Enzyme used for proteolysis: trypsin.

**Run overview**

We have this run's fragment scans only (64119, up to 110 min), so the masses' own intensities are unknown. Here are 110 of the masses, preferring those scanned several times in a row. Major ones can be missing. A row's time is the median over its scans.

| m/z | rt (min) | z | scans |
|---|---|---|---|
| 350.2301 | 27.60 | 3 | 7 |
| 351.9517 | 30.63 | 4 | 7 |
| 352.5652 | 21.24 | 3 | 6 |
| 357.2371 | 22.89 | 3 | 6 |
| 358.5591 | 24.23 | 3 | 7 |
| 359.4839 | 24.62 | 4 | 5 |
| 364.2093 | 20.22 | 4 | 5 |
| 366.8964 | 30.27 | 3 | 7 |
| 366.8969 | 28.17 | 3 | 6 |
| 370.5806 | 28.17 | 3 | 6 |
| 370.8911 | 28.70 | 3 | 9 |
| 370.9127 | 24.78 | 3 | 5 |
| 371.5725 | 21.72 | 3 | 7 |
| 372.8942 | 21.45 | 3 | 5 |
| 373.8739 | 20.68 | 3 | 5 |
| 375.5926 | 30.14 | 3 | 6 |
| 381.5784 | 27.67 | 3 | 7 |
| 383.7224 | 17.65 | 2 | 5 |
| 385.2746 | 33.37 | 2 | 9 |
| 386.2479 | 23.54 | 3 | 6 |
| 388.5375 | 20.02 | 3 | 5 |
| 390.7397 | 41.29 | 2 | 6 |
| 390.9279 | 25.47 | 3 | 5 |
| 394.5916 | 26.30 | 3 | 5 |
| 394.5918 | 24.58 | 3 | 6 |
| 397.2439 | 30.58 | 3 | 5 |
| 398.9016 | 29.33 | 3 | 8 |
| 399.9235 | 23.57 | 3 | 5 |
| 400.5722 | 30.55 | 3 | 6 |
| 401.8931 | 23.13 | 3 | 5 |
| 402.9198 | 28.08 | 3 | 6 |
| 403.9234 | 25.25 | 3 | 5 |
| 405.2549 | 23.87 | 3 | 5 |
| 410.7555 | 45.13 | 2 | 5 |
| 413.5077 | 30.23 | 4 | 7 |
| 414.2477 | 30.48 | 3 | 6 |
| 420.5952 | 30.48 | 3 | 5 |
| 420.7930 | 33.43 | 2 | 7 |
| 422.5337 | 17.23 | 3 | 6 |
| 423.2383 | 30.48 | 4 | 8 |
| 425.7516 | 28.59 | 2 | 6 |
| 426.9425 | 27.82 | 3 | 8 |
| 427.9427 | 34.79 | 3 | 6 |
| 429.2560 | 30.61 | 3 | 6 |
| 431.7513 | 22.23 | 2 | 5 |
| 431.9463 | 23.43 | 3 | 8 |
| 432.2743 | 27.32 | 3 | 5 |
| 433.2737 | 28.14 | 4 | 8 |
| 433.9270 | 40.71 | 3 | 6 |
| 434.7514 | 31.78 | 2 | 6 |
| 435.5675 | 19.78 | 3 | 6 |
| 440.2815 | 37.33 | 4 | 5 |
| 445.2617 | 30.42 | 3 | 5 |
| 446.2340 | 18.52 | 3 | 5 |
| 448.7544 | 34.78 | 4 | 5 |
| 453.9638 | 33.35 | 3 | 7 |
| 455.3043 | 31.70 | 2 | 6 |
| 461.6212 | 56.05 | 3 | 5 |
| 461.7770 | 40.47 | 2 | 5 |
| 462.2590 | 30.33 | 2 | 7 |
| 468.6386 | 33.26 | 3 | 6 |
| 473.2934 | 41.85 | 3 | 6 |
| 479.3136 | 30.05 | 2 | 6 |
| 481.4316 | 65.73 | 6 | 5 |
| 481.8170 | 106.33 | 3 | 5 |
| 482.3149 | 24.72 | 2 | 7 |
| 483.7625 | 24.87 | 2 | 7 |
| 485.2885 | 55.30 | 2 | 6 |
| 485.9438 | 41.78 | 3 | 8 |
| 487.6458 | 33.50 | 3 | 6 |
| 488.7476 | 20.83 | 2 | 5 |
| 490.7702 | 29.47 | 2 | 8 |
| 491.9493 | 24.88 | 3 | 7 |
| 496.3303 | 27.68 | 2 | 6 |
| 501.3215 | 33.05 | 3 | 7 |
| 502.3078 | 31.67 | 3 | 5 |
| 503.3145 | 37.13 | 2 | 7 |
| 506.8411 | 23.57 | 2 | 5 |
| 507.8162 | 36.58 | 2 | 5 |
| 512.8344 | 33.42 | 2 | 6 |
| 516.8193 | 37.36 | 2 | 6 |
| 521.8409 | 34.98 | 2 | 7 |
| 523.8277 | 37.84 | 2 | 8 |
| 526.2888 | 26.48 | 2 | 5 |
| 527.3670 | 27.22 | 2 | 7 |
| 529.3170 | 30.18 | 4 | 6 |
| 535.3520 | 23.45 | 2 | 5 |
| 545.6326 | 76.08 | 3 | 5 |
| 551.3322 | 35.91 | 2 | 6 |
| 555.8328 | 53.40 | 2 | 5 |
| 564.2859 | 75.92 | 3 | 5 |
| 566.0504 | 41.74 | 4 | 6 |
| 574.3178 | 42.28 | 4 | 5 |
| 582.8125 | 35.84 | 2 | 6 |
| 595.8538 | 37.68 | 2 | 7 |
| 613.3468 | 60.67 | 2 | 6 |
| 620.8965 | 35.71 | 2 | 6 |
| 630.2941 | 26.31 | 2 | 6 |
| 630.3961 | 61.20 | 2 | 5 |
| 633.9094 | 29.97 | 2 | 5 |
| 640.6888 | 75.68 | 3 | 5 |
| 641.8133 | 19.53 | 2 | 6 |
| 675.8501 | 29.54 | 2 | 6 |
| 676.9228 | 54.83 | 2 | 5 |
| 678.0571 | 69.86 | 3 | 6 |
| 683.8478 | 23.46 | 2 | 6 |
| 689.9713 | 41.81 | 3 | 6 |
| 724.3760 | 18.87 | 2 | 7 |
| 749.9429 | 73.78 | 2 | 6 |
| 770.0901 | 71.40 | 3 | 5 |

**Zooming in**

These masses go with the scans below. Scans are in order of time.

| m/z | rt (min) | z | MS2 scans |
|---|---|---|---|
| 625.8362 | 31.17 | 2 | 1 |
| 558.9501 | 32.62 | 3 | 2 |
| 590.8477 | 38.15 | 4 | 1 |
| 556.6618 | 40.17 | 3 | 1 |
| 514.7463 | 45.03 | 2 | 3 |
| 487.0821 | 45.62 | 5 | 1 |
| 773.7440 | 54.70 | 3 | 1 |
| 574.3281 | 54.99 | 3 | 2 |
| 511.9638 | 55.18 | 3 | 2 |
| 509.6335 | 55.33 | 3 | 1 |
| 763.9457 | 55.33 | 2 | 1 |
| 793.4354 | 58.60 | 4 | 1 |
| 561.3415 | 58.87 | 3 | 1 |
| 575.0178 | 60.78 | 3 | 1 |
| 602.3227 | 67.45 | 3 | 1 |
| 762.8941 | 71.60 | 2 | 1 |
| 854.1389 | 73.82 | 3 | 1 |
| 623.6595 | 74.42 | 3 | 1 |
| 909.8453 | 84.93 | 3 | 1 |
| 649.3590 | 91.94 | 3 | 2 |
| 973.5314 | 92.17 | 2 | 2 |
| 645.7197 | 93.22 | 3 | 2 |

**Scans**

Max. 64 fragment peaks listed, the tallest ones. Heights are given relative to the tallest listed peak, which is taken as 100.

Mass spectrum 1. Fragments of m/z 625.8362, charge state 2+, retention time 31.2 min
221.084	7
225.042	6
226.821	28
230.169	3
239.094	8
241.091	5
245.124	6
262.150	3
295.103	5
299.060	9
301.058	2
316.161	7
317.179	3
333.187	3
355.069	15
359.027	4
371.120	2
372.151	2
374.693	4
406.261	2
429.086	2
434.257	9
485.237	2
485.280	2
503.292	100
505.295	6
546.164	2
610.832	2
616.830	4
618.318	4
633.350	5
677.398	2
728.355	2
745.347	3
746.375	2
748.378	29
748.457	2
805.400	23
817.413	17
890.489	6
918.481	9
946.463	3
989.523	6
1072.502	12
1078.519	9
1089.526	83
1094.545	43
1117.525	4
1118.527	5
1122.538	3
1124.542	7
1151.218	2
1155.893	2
Peptide: (tmtpro)-EAQDGIASR
Confidence: 99%
Annotation: y5 = 503.292 | b4 = 748.378 | b5 = 805.400 | y8 = 817.413 | b6 = 918.481 | b1 = 434.257 | y3-17 = 316.161 | y2-17 = 245.124 | a6 = 890.489 | b2 = 505.295 | b7 = 989.523 | b3 = 633.350 | p-18^2+ = 616.830 | y6 = 618.318 | y3 = 333.187 | y2 = 262.150 | y7 = 746.375 | a1 = 406.261 | y5-18 = 485.280 | int. AQDG = 372.151

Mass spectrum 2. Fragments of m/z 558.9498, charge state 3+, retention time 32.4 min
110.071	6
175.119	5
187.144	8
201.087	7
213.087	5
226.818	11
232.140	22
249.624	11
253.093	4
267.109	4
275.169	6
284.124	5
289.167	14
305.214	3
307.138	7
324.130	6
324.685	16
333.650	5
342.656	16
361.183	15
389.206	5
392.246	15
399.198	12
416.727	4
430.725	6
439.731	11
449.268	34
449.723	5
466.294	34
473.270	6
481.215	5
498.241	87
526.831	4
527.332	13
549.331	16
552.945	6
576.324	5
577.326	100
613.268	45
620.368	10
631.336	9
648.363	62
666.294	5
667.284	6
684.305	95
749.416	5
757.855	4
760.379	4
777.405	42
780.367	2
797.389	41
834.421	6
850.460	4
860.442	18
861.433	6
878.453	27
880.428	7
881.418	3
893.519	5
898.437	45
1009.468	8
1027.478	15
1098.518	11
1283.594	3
Peptide: (tmtpro)-SGQAETLADHEGR
Confidence: 99%
Annotation: b3 = 577.326 | y6 = 684.305 | y4 = 498.241 | b4 = 648.363 | y8 = 898.437 | y5 = 613.268 | b5 = 777.405 | y7 = 797.389 | b2 = 449.268 | b6 = 878.453 | y2 = 232.140 | b6-18 = 860.442 | a3 = 549.331 | y6^2+ = 342.656 | b1 = 392.246 | y3 = 361.183 | y9 = 1027.478 | y7^2+ = 399.198 | y4^2+ = 249.624 | y10 = 1098.518 | a4 = 620.368 | b4-17 = 631.336 | y9-18 = 1009.468 | y5^2+ = 307.138 | y8-18 = 880.428 | int. AE = 201.087 | imm H = 110.071 | int. ADH = 324.130 | p-18^3+ = 552.945 | y6-17 = 667.284 | b6-17 = 861.433 | a5 = 749.416 | y6-18 = 666.294 | y4-17 = 481.215 | y1 = 175.119 | y8^2+ = 449.723 | y6-18^2+ = 333.650 | a6 = 850.460 | int. DH = 253.093 | int. HE = 267.109 | b5-17 = 760.379 | y8-17 = 881.418 | whole tag = 305.214 | y12 = 1283.594 | y7-17 = 780.367

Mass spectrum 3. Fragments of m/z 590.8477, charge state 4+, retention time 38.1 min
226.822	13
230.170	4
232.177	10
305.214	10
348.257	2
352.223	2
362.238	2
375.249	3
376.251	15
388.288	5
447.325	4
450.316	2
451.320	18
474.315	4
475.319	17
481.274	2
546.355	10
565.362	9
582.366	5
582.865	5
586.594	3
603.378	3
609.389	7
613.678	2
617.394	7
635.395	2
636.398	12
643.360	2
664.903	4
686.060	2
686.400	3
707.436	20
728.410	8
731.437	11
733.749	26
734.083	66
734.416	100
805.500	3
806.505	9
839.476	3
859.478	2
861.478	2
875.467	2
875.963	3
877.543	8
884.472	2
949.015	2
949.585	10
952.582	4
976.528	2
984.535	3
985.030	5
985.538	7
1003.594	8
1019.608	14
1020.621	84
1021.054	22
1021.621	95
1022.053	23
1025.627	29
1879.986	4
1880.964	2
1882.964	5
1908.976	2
Peptide: (tmtpro)-LREGNSAGK(tmtpro)ETSAK(tmtpro)
Confidence: 90%
Annotation: y1 = 451.320 | y6^2+ = 636.398 | whole tag = 305.214 | y3 = 609.389 | y7^2+ = 664.903 | p-17^4+ = 586.594 | y5 = 839.476 | b12^3+ = 613.678 | b3^2+ = 352.223 | b6^2+ = 481.274

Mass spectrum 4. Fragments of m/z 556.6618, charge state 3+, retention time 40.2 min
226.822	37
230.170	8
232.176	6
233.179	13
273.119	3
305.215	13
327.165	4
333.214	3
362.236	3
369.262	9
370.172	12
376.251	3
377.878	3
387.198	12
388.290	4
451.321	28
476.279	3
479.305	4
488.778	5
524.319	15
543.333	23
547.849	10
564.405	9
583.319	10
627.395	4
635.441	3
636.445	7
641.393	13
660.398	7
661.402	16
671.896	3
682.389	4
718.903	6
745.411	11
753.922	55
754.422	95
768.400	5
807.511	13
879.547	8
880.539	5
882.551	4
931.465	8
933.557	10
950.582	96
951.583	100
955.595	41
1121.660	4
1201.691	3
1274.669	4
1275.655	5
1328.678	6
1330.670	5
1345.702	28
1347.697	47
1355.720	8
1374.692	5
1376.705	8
Peptide: (tmtpro)-K(tmtpro)YGQPVPDR
Confidence: 90%
Annotation: b4^2+ = 543.333 | whole tag = 305.215 | b6^2+ = 641.393 | y3 = 387.198 | y3-17 = 370.172 | y5 = 583.319 | b1^2+ = 369.262 | y8 = 931.465 | y7 = 768.400 | b3^2+ = 479.305 | y2-17 = 273.119

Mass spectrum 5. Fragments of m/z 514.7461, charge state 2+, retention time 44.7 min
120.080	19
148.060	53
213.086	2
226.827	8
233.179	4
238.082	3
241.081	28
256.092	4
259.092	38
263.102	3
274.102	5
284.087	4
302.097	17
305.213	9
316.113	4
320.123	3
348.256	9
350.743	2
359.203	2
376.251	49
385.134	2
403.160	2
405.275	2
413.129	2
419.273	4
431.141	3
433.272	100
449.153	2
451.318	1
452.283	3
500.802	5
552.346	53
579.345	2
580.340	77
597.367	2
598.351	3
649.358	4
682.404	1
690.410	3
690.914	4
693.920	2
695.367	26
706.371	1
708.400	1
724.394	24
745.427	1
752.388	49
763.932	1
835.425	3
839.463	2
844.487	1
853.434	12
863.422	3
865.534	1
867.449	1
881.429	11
Peptide: (tmtpro)-AGFN(deam)GEE
Confidence: 98%
Annotation: b2 = 433.272 | b3 = 580.340 | a3 = 552.346 | y1 = 148.060 | b1 = 376.251 | b5 = 752.388 | y2-18 = 259.092 | b4 = 695.367 | a5 = 724.394 | imm F = 120.080 | int. N(deam)GE = 302.097 | a6 = 853.434 | b6 = 881.429 | a1 = 348.256 | whole tag = 305.213 | y3-18 = 316.113 | int. N(deam)GE-18 = 284.087 | int. GFN(deam) = 320.123 | b6-18 = 863.422 | y4-18 = 431.141 | int. FN(deam) = 263.102 | y4 = 449.153 | a2 = 405.275

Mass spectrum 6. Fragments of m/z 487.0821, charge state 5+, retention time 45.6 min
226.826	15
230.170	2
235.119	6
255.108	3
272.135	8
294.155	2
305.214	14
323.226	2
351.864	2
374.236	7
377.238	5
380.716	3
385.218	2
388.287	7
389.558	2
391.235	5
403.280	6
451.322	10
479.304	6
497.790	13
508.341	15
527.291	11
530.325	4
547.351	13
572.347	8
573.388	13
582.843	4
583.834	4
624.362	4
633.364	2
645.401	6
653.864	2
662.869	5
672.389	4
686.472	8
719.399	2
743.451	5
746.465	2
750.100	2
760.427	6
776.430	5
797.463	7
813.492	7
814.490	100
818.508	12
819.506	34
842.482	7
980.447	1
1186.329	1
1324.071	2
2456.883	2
Peptide: NK(tmtpro)PHVNIGTIGHVDHGK(tmtpro)
Confidence: 99%
Annotation: y2 = 508.341 | whole tag = 305.214 | b2 = 547.351 | b6^2+ = 497.790 | y7^2+ = 527.291 | y1 = 451.322 | y4 = 760.427 | y3 = 645.401 | y10^2+ = 662.869 | b4^2+ = 391.235 | y12^2+ = 776.430 | y8^2+ = 583.834 | b8^2+ = 582.843 | b2-17 = 530.325 | b9-18^2+ = 624.362 | y4^2+ = 380.716 | y7^3+ = 351.864 | b9^2+ = 633.364 | y10-18^2+ = 653.864 | int. GHV = 294.155 | y8^3+ = 389.558

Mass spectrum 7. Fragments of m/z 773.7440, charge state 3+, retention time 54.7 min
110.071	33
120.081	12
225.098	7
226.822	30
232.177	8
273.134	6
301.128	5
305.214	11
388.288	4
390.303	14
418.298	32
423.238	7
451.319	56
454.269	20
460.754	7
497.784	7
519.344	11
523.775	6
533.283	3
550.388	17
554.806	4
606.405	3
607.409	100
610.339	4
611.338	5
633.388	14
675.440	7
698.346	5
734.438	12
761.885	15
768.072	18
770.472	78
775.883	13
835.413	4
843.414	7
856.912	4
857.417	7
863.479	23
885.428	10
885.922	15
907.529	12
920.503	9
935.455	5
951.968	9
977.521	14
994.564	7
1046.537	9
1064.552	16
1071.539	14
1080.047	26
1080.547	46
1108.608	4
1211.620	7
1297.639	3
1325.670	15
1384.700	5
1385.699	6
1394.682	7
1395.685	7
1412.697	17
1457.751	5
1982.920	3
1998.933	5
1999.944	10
Peptide: (tmtpro)-ITNTEGGSFNSHYGVK(tmtpro)
Confidence: 99%
Annotation: y3 = 607.409 | y4 = 770.472 | y1 = 451.319 | imm H = 110.071 | b1 = 418.298 | b5 = 863.479 | y5^2+ = 454.269 | p-17^3+ = 768.072 | b11 = 1412.697 | y2 = 550.388 | b8 = 1064.552 | b10 = 1325.670 | b14^2+ M+1 = 885.922 | b3 = 633.388 | a1 = 390.303 | b7 = 977.521 | imm F = 120.081 | y5 = 907.529 | b4 = 734.438 | whole tag = 305.214 | b2 = 519.344 | b14^2+ = 885.428 | b8-18 = 1046.537 | b6 = 920.503 | int. SH = 225.098 | b13^2+ M+1 = 857.417 | b11-18 M+1 = 1395.685 | y6 = 994.564 | b9 = 1211.620 | b11-18 = 1394.682 | y6^2+ = 497.784 | int. HY-28 = 273.134 | a11 M+1 = 1385.699 | a11 = 1384.700 | int. HY = 301.128 | y7^2+ = 554.806 | b13^2+ = 856.912 | y7 = 1108.608 | y13-17^2+ = 835.413

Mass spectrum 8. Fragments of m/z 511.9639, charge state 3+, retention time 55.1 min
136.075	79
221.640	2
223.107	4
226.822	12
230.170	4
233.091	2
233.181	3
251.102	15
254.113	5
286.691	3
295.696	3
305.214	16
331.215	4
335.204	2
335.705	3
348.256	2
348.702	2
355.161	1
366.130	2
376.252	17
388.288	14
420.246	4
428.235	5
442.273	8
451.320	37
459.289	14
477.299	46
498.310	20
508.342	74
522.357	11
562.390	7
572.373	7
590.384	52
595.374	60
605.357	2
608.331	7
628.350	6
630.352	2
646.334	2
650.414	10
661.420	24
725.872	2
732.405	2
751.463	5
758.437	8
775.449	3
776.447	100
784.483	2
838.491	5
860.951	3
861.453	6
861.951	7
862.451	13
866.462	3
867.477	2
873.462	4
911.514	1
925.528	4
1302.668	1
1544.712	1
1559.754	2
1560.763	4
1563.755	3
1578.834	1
Peptide: (tmtpro)-ATLADYSGK(tmtpro)
Confidence: 99%
Annotation: b5 = 776.447 | imm Y = 136.075 | y2 = 508.342 | y3 = 595.374 | b3 = 590.384 | b2 = 477.299 | y1 = 451.320 | b4 = 661.420 | b1 = 376.252 | whole tag = 305.214 | int. YS = 251.102 | b2-18 = 459.289 | y4 = 758.437 | a3 = 562.390 | b3-18 = 572.373 | y5-18^2+ = 428.235 | y5 = 873.462 | int. YS-28 = 223.107 | a1 = 348.256 | int. YS-18 = 233.091 | int. DYS = 366.130

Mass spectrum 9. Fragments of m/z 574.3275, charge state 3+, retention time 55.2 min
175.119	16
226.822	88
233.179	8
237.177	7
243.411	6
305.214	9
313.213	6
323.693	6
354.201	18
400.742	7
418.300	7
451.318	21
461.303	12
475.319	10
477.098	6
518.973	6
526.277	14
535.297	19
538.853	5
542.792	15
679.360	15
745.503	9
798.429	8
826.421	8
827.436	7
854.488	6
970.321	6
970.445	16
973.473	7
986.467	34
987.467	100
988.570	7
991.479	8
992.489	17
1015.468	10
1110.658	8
Peptide: unknown

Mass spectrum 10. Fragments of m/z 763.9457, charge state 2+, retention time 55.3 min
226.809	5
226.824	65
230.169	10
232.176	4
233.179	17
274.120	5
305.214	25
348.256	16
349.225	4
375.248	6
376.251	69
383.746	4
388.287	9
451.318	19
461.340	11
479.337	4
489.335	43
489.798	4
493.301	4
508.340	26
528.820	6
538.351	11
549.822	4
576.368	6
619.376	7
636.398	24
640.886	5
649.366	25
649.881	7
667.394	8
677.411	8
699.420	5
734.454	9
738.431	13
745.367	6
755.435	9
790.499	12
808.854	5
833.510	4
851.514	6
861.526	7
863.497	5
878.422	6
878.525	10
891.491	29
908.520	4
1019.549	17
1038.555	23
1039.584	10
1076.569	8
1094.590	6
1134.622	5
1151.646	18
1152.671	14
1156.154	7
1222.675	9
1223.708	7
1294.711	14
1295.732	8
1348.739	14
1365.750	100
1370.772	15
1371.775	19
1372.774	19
Peptide: (tmtpro)-AIC(cam)IEQGK(tmtpro)
Confidence: 99%
Annotation: b1 = 376.251 | b2 = 489.335 | b5 = 891.491 | y2 = 508.340 | b3 = 649.366 | whole tag = 305.214 | y3 = 636.398 | y6 = 1038.555 | y1 = 451.318 | y7 = 1151.646 | b6 = 1019.549 | a1 = 348.256 | a2 = 461.340 | y5 = 878.525 | p-17^2+ = 755.435 | b7 = 1076.569 | y3-17 = 619.376 | y7-17 = 1134.622 | a5 = 863.497
Apparently also in the isolation window: (tmtpro)-AISTIAESK(tmtpro) (2+, m/z 764.47): y2 = 538.351 | b3 = 576.368 | y3 = 667.394 | b4 = 677.411 | y4 = 738.431 | b5 = 790.499 | y5 = 851.514 | y8 = 1152.671

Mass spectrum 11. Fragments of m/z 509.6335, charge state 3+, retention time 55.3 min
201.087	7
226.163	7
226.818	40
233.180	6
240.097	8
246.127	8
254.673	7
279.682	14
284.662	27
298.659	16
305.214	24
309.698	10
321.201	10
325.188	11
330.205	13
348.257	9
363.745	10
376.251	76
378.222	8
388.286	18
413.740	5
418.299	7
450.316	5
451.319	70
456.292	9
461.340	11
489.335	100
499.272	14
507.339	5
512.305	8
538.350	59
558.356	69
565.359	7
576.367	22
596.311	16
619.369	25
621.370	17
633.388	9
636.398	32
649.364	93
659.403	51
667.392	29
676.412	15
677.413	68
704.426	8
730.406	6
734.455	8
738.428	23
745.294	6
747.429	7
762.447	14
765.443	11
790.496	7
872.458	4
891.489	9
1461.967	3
The same neutral mass as scan 10, in a different charge state and at about the same time. Shared peaks include that scan's b1, b2, b3, b5, y1 and y3.
Peptide: (tmtpro)-AIC(cam)IEQGK(tmtpro)
Confidence: 99%
Annotation: b2 = 489.335 | b3 = 649.364 | b1 = 376.251 | y1 = 451.319 | y3 = 636.398 | y3-17 = 619.369 | whole tag = 305.214 | a3 = 621.370 | b4 = 762.447 | y4 = 765.443 | a2 = 461.340 | b5 = 891.489 | a1 = 348.257 | a4 = 734.455 | y2^2+ = 254.673 | y4-18 = 747.429 | y1^2+ = 226.163
Apparently also in the isolation window: (tmtpro)-AISTIAESK(tmtpro) (3+, m/z 509.98): y2 = 538.350 | b3 = 576.367 | y3 = 667.392 | b4 = 677.413 | y4 = 738.428 | b5 = 790.496

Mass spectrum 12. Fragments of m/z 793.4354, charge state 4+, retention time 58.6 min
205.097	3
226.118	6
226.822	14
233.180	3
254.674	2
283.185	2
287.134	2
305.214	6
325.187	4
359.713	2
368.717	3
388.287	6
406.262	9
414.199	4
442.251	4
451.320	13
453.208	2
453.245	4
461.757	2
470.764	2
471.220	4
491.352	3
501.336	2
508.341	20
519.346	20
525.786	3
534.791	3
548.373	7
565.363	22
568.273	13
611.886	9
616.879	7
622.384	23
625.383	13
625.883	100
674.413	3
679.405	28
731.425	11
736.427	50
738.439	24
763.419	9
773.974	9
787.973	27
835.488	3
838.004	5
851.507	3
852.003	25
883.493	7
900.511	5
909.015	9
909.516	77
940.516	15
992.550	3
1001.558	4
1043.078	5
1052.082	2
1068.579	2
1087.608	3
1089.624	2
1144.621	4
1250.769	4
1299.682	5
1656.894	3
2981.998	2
Peptide: (tmtpro)-TIPDSK(tmtpro)PQVQDPSTQGFGGGGGK(tmtpro)
Confidence: 99%
Annotation: b6^2+ = 625.883 | b11^2+ = 909.516 | y6 = 736.427 | y5 = 679.405 | b9^2+ = 787.973 | b10^2+ = 852.003 | b8^2+ = 738.439 | y4 = 622.384 | y3 = 565.363 | b2 = 519.346 | y2 = 508.341 | y8 = 940.516 | int. PQVQD = 568.273 | y1 = 451.320 | b4 = 731.425 | b1 = 406.262 | y7 = 883.493 | b6-18^2+ = 616.879 | whole tag = 305.214 | int. PQ = 226.118 | b14-18^2+ = 1043.078 | b11-18^2+ = 900.511 | int. PQV = 325.187 | b6 = 1250.769 | y7^2+ = 442.251 | int. PQVQ = 453.245 | int. QVQD = 471.220 | b13^2+ = 1001.558 | b16^2+ = 1144.621 | int. PSTQ = 414.199 | b7^2+ = 674.413 | b13-18^2+ = 992.550 | y6^2+ = 368.717 | a2 = 491.352 | y9^2+ = 534.791 | int. GF = 205.097 | int. TQG = 287.134 | b2-18 = 501.336 | y9 = 1068.579 | y8^2+ = 470.764 | y3^2+ = 283.185 | y2^2+ = 254.674 | b14^2+ = 1052.082

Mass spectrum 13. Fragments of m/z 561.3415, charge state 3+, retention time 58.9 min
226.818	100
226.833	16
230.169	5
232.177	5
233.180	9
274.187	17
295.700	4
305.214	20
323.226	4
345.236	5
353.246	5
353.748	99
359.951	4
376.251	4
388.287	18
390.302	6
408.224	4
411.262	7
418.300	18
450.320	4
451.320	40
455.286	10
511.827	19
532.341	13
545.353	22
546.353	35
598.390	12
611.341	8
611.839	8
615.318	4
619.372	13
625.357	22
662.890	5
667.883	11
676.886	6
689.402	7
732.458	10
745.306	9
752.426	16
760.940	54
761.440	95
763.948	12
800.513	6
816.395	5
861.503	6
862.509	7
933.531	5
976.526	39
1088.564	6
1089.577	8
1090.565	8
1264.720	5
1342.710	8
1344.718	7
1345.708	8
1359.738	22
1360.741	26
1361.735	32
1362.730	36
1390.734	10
Peptide: (tmtpro)-LNSLEDVRK(tmtpro)
Confidence: 99%
Annotation: y3^2+ = 353.748 | y1 = 451.320 | b6 = 976.526 | whole tag = 305.214 | b1 = 418.300 | b2 = 532.341 | b3 = 619.372 | b4 = 732.458 | b5 M+1 = 862.509 | y4^2+ = 411.262 | b5 = 861.503 | a1 = 390.302 | y3-17^2+ = 345.236 | y8 = 1264.720 | y5-17 = 933.531 | y2-17^2+ = 295.700

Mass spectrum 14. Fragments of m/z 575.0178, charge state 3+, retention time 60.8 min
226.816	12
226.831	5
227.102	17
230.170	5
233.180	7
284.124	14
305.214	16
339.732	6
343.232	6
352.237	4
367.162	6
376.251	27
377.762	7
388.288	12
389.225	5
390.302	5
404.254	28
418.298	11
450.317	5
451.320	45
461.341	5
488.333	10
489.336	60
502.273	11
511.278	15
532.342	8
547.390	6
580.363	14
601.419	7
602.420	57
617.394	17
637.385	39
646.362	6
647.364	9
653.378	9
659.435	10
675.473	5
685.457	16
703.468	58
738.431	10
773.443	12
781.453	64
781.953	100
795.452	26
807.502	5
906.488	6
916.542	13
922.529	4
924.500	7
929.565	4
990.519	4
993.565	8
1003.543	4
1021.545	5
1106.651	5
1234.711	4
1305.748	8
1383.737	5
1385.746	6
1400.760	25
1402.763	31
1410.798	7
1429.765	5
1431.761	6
Peptide: (tmtpro)-LAQLADEAK(tmtpro)R
Confidence: 99%
Annotation: b2 = 489.336 | y4^2+ = 404.254 | b3 = 617.394 | whole tag = 305.214 | b6 = 916.542 | b1 = 418.298 | y9^2+ = 653.378 | y9 = 1305.748 | y6 = 993.565 | y3^2+ = 339.732 | a1 = 390.302 | a2 = 461.341 | y7 = 1106.651 | y4 = 807.502 | y8 = 1234.711 | y5 = 922.529

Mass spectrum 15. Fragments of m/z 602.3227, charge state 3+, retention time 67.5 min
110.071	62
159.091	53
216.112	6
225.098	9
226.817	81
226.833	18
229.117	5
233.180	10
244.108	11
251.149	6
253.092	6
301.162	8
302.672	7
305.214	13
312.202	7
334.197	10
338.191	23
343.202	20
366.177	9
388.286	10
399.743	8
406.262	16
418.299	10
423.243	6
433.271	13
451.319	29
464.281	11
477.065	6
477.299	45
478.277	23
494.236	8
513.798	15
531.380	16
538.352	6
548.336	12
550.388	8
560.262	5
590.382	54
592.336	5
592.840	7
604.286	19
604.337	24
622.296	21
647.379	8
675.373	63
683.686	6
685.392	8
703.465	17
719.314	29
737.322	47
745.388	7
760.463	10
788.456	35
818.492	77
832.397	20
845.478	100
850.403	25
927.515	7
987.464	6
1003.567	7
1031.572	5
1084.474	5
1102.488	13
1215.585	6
Peptide: unassigned

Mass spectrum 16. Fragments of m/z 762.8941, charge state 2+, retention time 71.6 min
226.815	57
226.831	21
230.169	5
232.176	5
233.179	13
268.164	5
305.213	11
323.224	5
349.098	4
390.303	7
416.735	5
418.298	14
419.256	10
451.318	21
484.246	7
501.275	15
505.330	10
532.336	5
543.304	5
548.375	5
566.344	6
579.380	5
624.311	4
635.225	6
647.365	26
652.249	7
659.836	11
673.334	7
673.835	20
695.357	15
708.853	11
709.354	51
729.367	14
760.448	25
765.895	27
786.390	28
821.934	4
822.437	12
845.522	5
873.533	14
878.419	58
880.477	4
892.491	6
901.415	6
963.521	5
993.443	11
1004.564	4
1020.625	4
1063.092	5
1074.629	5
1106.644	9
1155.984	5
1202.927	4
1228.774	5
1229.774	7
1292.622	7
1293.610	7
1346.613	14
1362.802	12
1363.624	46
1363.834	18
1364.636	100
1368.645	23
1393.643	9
Peptide: (tmtpro)-NLDLIMGC(cam)ER
Confidence: 99%
Annotation: y7 = 878.419 | b3 = 647.365 | b4 = 760.448 | b5 = 873.533 | whole tag = 305.213 | y8 = 993.443 | b1 = 419.256 | y5 = 652.249 | y5-17 = 635.225 | b2 = 532.336 | b6 = 1004.564

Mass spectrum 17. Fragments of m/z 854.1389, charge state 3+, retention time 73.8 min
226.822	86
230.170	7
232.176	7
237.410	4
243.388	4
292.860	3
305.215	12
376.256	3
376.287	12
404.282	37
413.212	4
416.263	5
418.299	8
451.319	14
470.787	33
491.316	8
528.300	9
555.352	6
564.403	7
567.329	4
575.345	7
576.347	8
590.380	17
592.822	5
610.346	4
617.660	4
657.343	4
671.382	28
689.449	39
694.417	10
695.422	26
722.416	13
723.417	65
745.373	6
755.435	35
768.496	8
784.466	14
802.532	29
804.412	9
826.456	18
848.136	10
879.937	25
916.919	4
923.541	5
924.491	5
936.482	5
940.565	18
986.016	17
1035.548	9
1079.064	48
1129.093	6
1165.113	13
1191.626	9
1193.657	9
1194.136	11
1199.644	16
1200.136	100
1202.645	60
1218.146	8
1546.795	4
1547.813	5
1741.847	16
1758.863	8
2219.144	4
Peptide: (tmtpro)-VSVVIPAYNEEDRLPGTLQR
Confidence: 99%
Annotation: y19^2+ = 1079.064 | b4 = 689.449 | b1 = 404.282 | y8^2+ = 470.787 | b5 = 802.532 | y6 = 671.382 | y15^2+ = 879.937 | y8 = 940.565 | b3 = 590.380 | y17^2+ = 986.016 | y15-17 = 1741.847 | y7 = 784.466 | whole tag = 305.215 | a1 = 376.287 | p-18^3+ = 848.136 | y18^2+ = 1035.548 | y9^2+ = 528.300 | b19^2+ = 1193.657 | b2 = 491.316 | y15 = 1758.863 | y8-17 = 923.541 | y10^2+ = 592.822 | y16^2+ = 936.482 | y3 = 416.263 | y11^2+ = 657.343

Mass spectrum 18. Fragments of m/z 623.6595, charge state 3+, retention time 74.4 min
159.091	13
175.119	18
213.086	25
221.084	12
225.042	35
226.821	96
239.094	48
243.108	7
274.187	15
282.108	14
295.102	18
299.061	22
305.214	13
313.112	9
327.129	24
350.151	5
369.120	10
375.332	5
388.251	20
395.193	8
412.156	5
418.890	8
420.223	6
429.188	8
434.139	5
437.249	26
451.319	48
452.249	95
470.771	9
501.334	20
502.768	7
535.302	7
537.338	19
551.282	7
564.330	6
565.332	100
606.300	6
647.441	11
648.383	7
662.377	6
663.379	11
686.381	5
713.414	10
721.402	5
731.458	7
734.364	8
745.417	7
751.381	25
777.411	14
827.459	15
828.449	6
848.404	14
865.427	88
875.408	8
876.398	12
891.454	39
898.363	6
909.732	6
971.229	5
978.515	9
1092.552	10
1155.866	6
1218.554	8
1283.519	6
Peptide: (tmtpro)-M(ox)LPDNINQWYVR
Confidence: 99%
Annotation: b2 = 565.332 | b1 = 452.249 | y6 = 865.427 | b5 = 891.454 | y3 = 437.249 | y5 = 751.381 | int. PD = 213.086 | int. PDN = 327.129 | b2-64 = 501.334 | a2 = 537.338 | y1 = 175.119 | b5-64 = 827.459 | y2 = 274.187 | b4 = 777.411 | y6-17 = 848.404 | whole tag = 305.214 | imm W = 159.091 | y8 = 1092.552 | b4-64 = 713.414 | y7 = 978.515 | int. NQW = 429.188 | y5-17 = 734.364 | int. NQ = 243.108 | y3-17 = 420.223 | y4-17 = 606.300 | int. WY = 350.151

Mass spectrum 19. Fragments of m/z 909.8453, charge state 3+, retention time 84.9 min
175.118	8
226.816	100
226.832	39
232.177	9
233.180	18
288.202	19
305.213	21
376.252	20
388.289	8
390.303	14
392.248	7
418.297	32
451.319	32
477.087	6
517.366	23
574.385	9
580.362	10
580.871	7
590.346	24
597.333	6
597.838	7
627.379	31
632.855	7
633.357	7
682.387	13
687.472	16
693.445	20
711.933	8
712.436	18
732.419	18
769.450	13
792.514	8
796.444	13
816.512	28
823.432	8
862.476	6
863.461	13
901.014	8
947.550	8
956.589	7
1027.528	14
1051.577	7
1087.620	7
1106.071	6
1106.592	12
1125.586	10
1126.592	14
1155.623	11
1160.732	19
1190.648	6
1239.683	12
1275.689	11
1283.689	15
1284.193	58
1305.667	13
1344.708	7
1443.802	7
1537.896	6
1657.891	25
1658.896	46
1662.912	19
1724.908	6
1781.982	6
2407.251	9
Peptide: (tmtpro)-IVGLEMGADDYVTK(tmtpro)PLELR
Confidence: 99%
Annotation: b1 = 418.297 | y5 = 627.379 | b5 = 816.512 | b2 = 517.366 | whole tag = 305.213 | y2 = 288.202 | y7 = 1160.732 | b4 = 687.472 | a1 = 390.303 | y10^2+ = 769.450 | b10 = 1305.667 | y18^2+ = 1155.623 | b3 = 574.385 | y9^2+ = 711.933 | b6 = 947.550 | y1 = 175.118 | y7^2+ = 580.871 | b9 = 1190.648 | y10 = 1537.896 | y12^2+ = 862.476 | y17^2+ = 1106.071

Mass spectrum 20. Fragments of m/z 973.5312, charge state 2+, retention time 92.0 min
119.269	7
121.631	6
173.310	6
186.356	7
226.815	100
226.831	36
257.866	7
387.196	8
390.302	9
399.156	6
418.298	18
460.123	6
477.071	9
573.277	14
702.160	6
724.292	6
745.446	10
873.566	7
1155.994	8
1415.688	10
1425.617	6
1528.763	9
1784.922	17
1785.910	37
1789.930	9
Peptide: (tmtpro)-LLQTLIEEEWPDR
Confidence: 90%
Annotation: b1 = 418.298 | y4 = 573.277 | y11 = 1415.688 | y12 = 1528.763 | a1 = 390.302 | y3 = 387.196 | b5 = 873.566

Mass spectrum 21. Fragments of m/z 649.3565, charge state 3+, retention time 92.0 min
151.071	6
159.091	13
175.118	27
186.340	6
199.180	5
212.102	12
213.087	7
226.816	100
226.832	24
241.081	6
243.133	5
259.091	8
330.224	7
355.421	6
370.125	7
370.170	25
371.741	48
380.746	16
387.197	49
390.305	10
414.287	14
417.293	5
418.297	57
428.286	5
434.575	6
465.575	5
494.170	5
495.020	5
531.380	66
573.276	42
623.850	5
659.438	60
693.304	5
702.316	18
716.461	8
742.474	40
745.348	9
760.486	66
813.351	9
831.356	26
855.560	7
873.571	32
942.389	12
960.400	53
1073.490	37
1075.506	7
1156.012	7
The same neutral mass as scan 20, at another charge and at about the same time. Recurring here: scan 20's b1, b5, y3 and y4.
Peptide: (tmtpro)-LLQTLIEEEWPDR
Confidence: 99%
Annotation: b2 = 531.380 | b4 = 760.486 | b3 = 659.438 | b1 = 418.297 | y7 = 960.400 | y3 = 387.197 | y4 = 573.276 | b4-18 = 742.474 | y8 = 1073.490 | b5 = 873.571 | y1 = 175.118 | y6 = 831.356 | y3-17 = 370.170 | y5 = 702.316 | imm W = 159.091 | y7-18 = 942.389 | a1 = 390.305 | y6-18 = 813.351 | int. EE = 259.091 | b5-18 = 855.560 | int. PD = 213.087 | int. EE-18 = 241.081 | int. IE = 243.133

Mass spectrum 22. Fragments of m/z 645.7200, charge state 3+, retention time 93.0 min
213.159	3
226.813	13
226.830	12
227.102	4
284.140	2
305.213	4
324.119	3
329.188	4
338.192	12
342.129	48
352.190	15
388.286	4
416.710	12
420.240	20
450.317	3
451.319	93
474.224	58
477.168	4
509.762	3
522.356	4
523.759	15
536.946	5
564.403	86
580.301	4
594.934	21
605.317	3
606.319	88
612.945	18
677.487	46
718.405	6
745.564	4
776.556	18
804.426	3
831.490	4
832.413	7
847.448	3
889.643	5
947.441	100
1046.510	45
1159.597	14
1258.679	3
Peptide: (tmtpro)-DWPEDVLVLIK(tmtpro)
Confidence: 99%
Annotation: b5 = 947.441 | y1 = 451.319 | b2 = 606.319 | y2 = 564.403 | int. PED = 342.129 | y3 = 677.487 | b6 = 1046.510 | b1 = 420.240 | y4 = 776.556 | b7 = 1159.597 | b4 = 832.413 | y5 = 889.643 | whole tag = 305.213 | int. PE = 227.102 | int. VL = 213.159 | int. PED-18 = 324.119 | int. WP = 284.140

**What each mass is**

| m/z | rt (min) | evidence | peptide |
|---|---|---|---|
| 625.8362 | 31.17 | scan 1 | (tmtpro)-EAQDGIASR |
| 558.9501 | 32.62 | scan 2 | (tmtpro)-SGQAETLADHEGR |
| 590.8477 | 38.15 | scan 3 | (tmtpro)-LREGNSAGK(tmtpro)ETSAK(tmtpro) |
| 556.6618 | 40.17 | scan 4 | (tmtpro)-K(tmtpro)YGQPVPDR |
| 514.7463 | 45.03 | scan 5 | (tmtpro)-AGFN(deam)GEE |
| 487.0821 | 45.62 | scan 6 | NK(tmtpro)PHVNIGTIGHVDHGK(tmtpro) |
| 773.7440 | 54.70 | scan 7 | (tmtpro)-ITNTEGGSFNSHYGVK(tmtpro) |
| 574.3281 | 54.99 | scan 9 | unassigned |
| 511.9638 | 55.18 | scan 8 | (tmtpro)-ATLADYSGK(tmtpro) |
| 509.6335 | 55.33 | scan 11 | (tmtpro)-AIC(cam)IEQGK(tmtpro) |
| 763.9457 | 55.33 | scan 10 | (tmtpro)-AIC(cam)IEQGK(tmtpro) |
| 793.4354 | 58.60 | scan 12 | (tmtpro)-TIPDSK(tmtpro)PQVQDPSTQGFGGGGGK(tmtpro) |
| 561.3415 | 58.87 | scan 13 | (tmtpro)-LNSLEDVRK(tmtpro) |
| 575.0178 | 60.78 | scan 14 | (tmtpro)-LAQLADEAK(tmtpro)R |
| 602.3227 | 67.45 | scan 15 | unassigned |
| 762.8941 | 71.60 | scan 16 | (tmtpro)-NLDLIMGC(cam)ER |
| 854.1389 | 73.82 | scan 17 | (tmtpro)-VSVVIPAYNEEDRLPGTLQR |
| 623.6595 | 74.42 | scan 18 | (tmtpro)-M(ox)LPDNINQWYVR |
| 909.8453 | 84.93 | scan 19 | (tmtpro)-IVGLEMGADDYVTK(tmtpro)PLELR |
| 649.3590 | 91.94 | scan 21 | (tmtpro)-LLQTLIEEEWPDR |
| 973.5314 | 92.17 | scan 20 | (tmtpro)-LLQTLIEEEWPDR |
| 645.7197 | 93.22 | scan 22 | (tmtpro)-DWPEDVLVLIK(tmtpro) |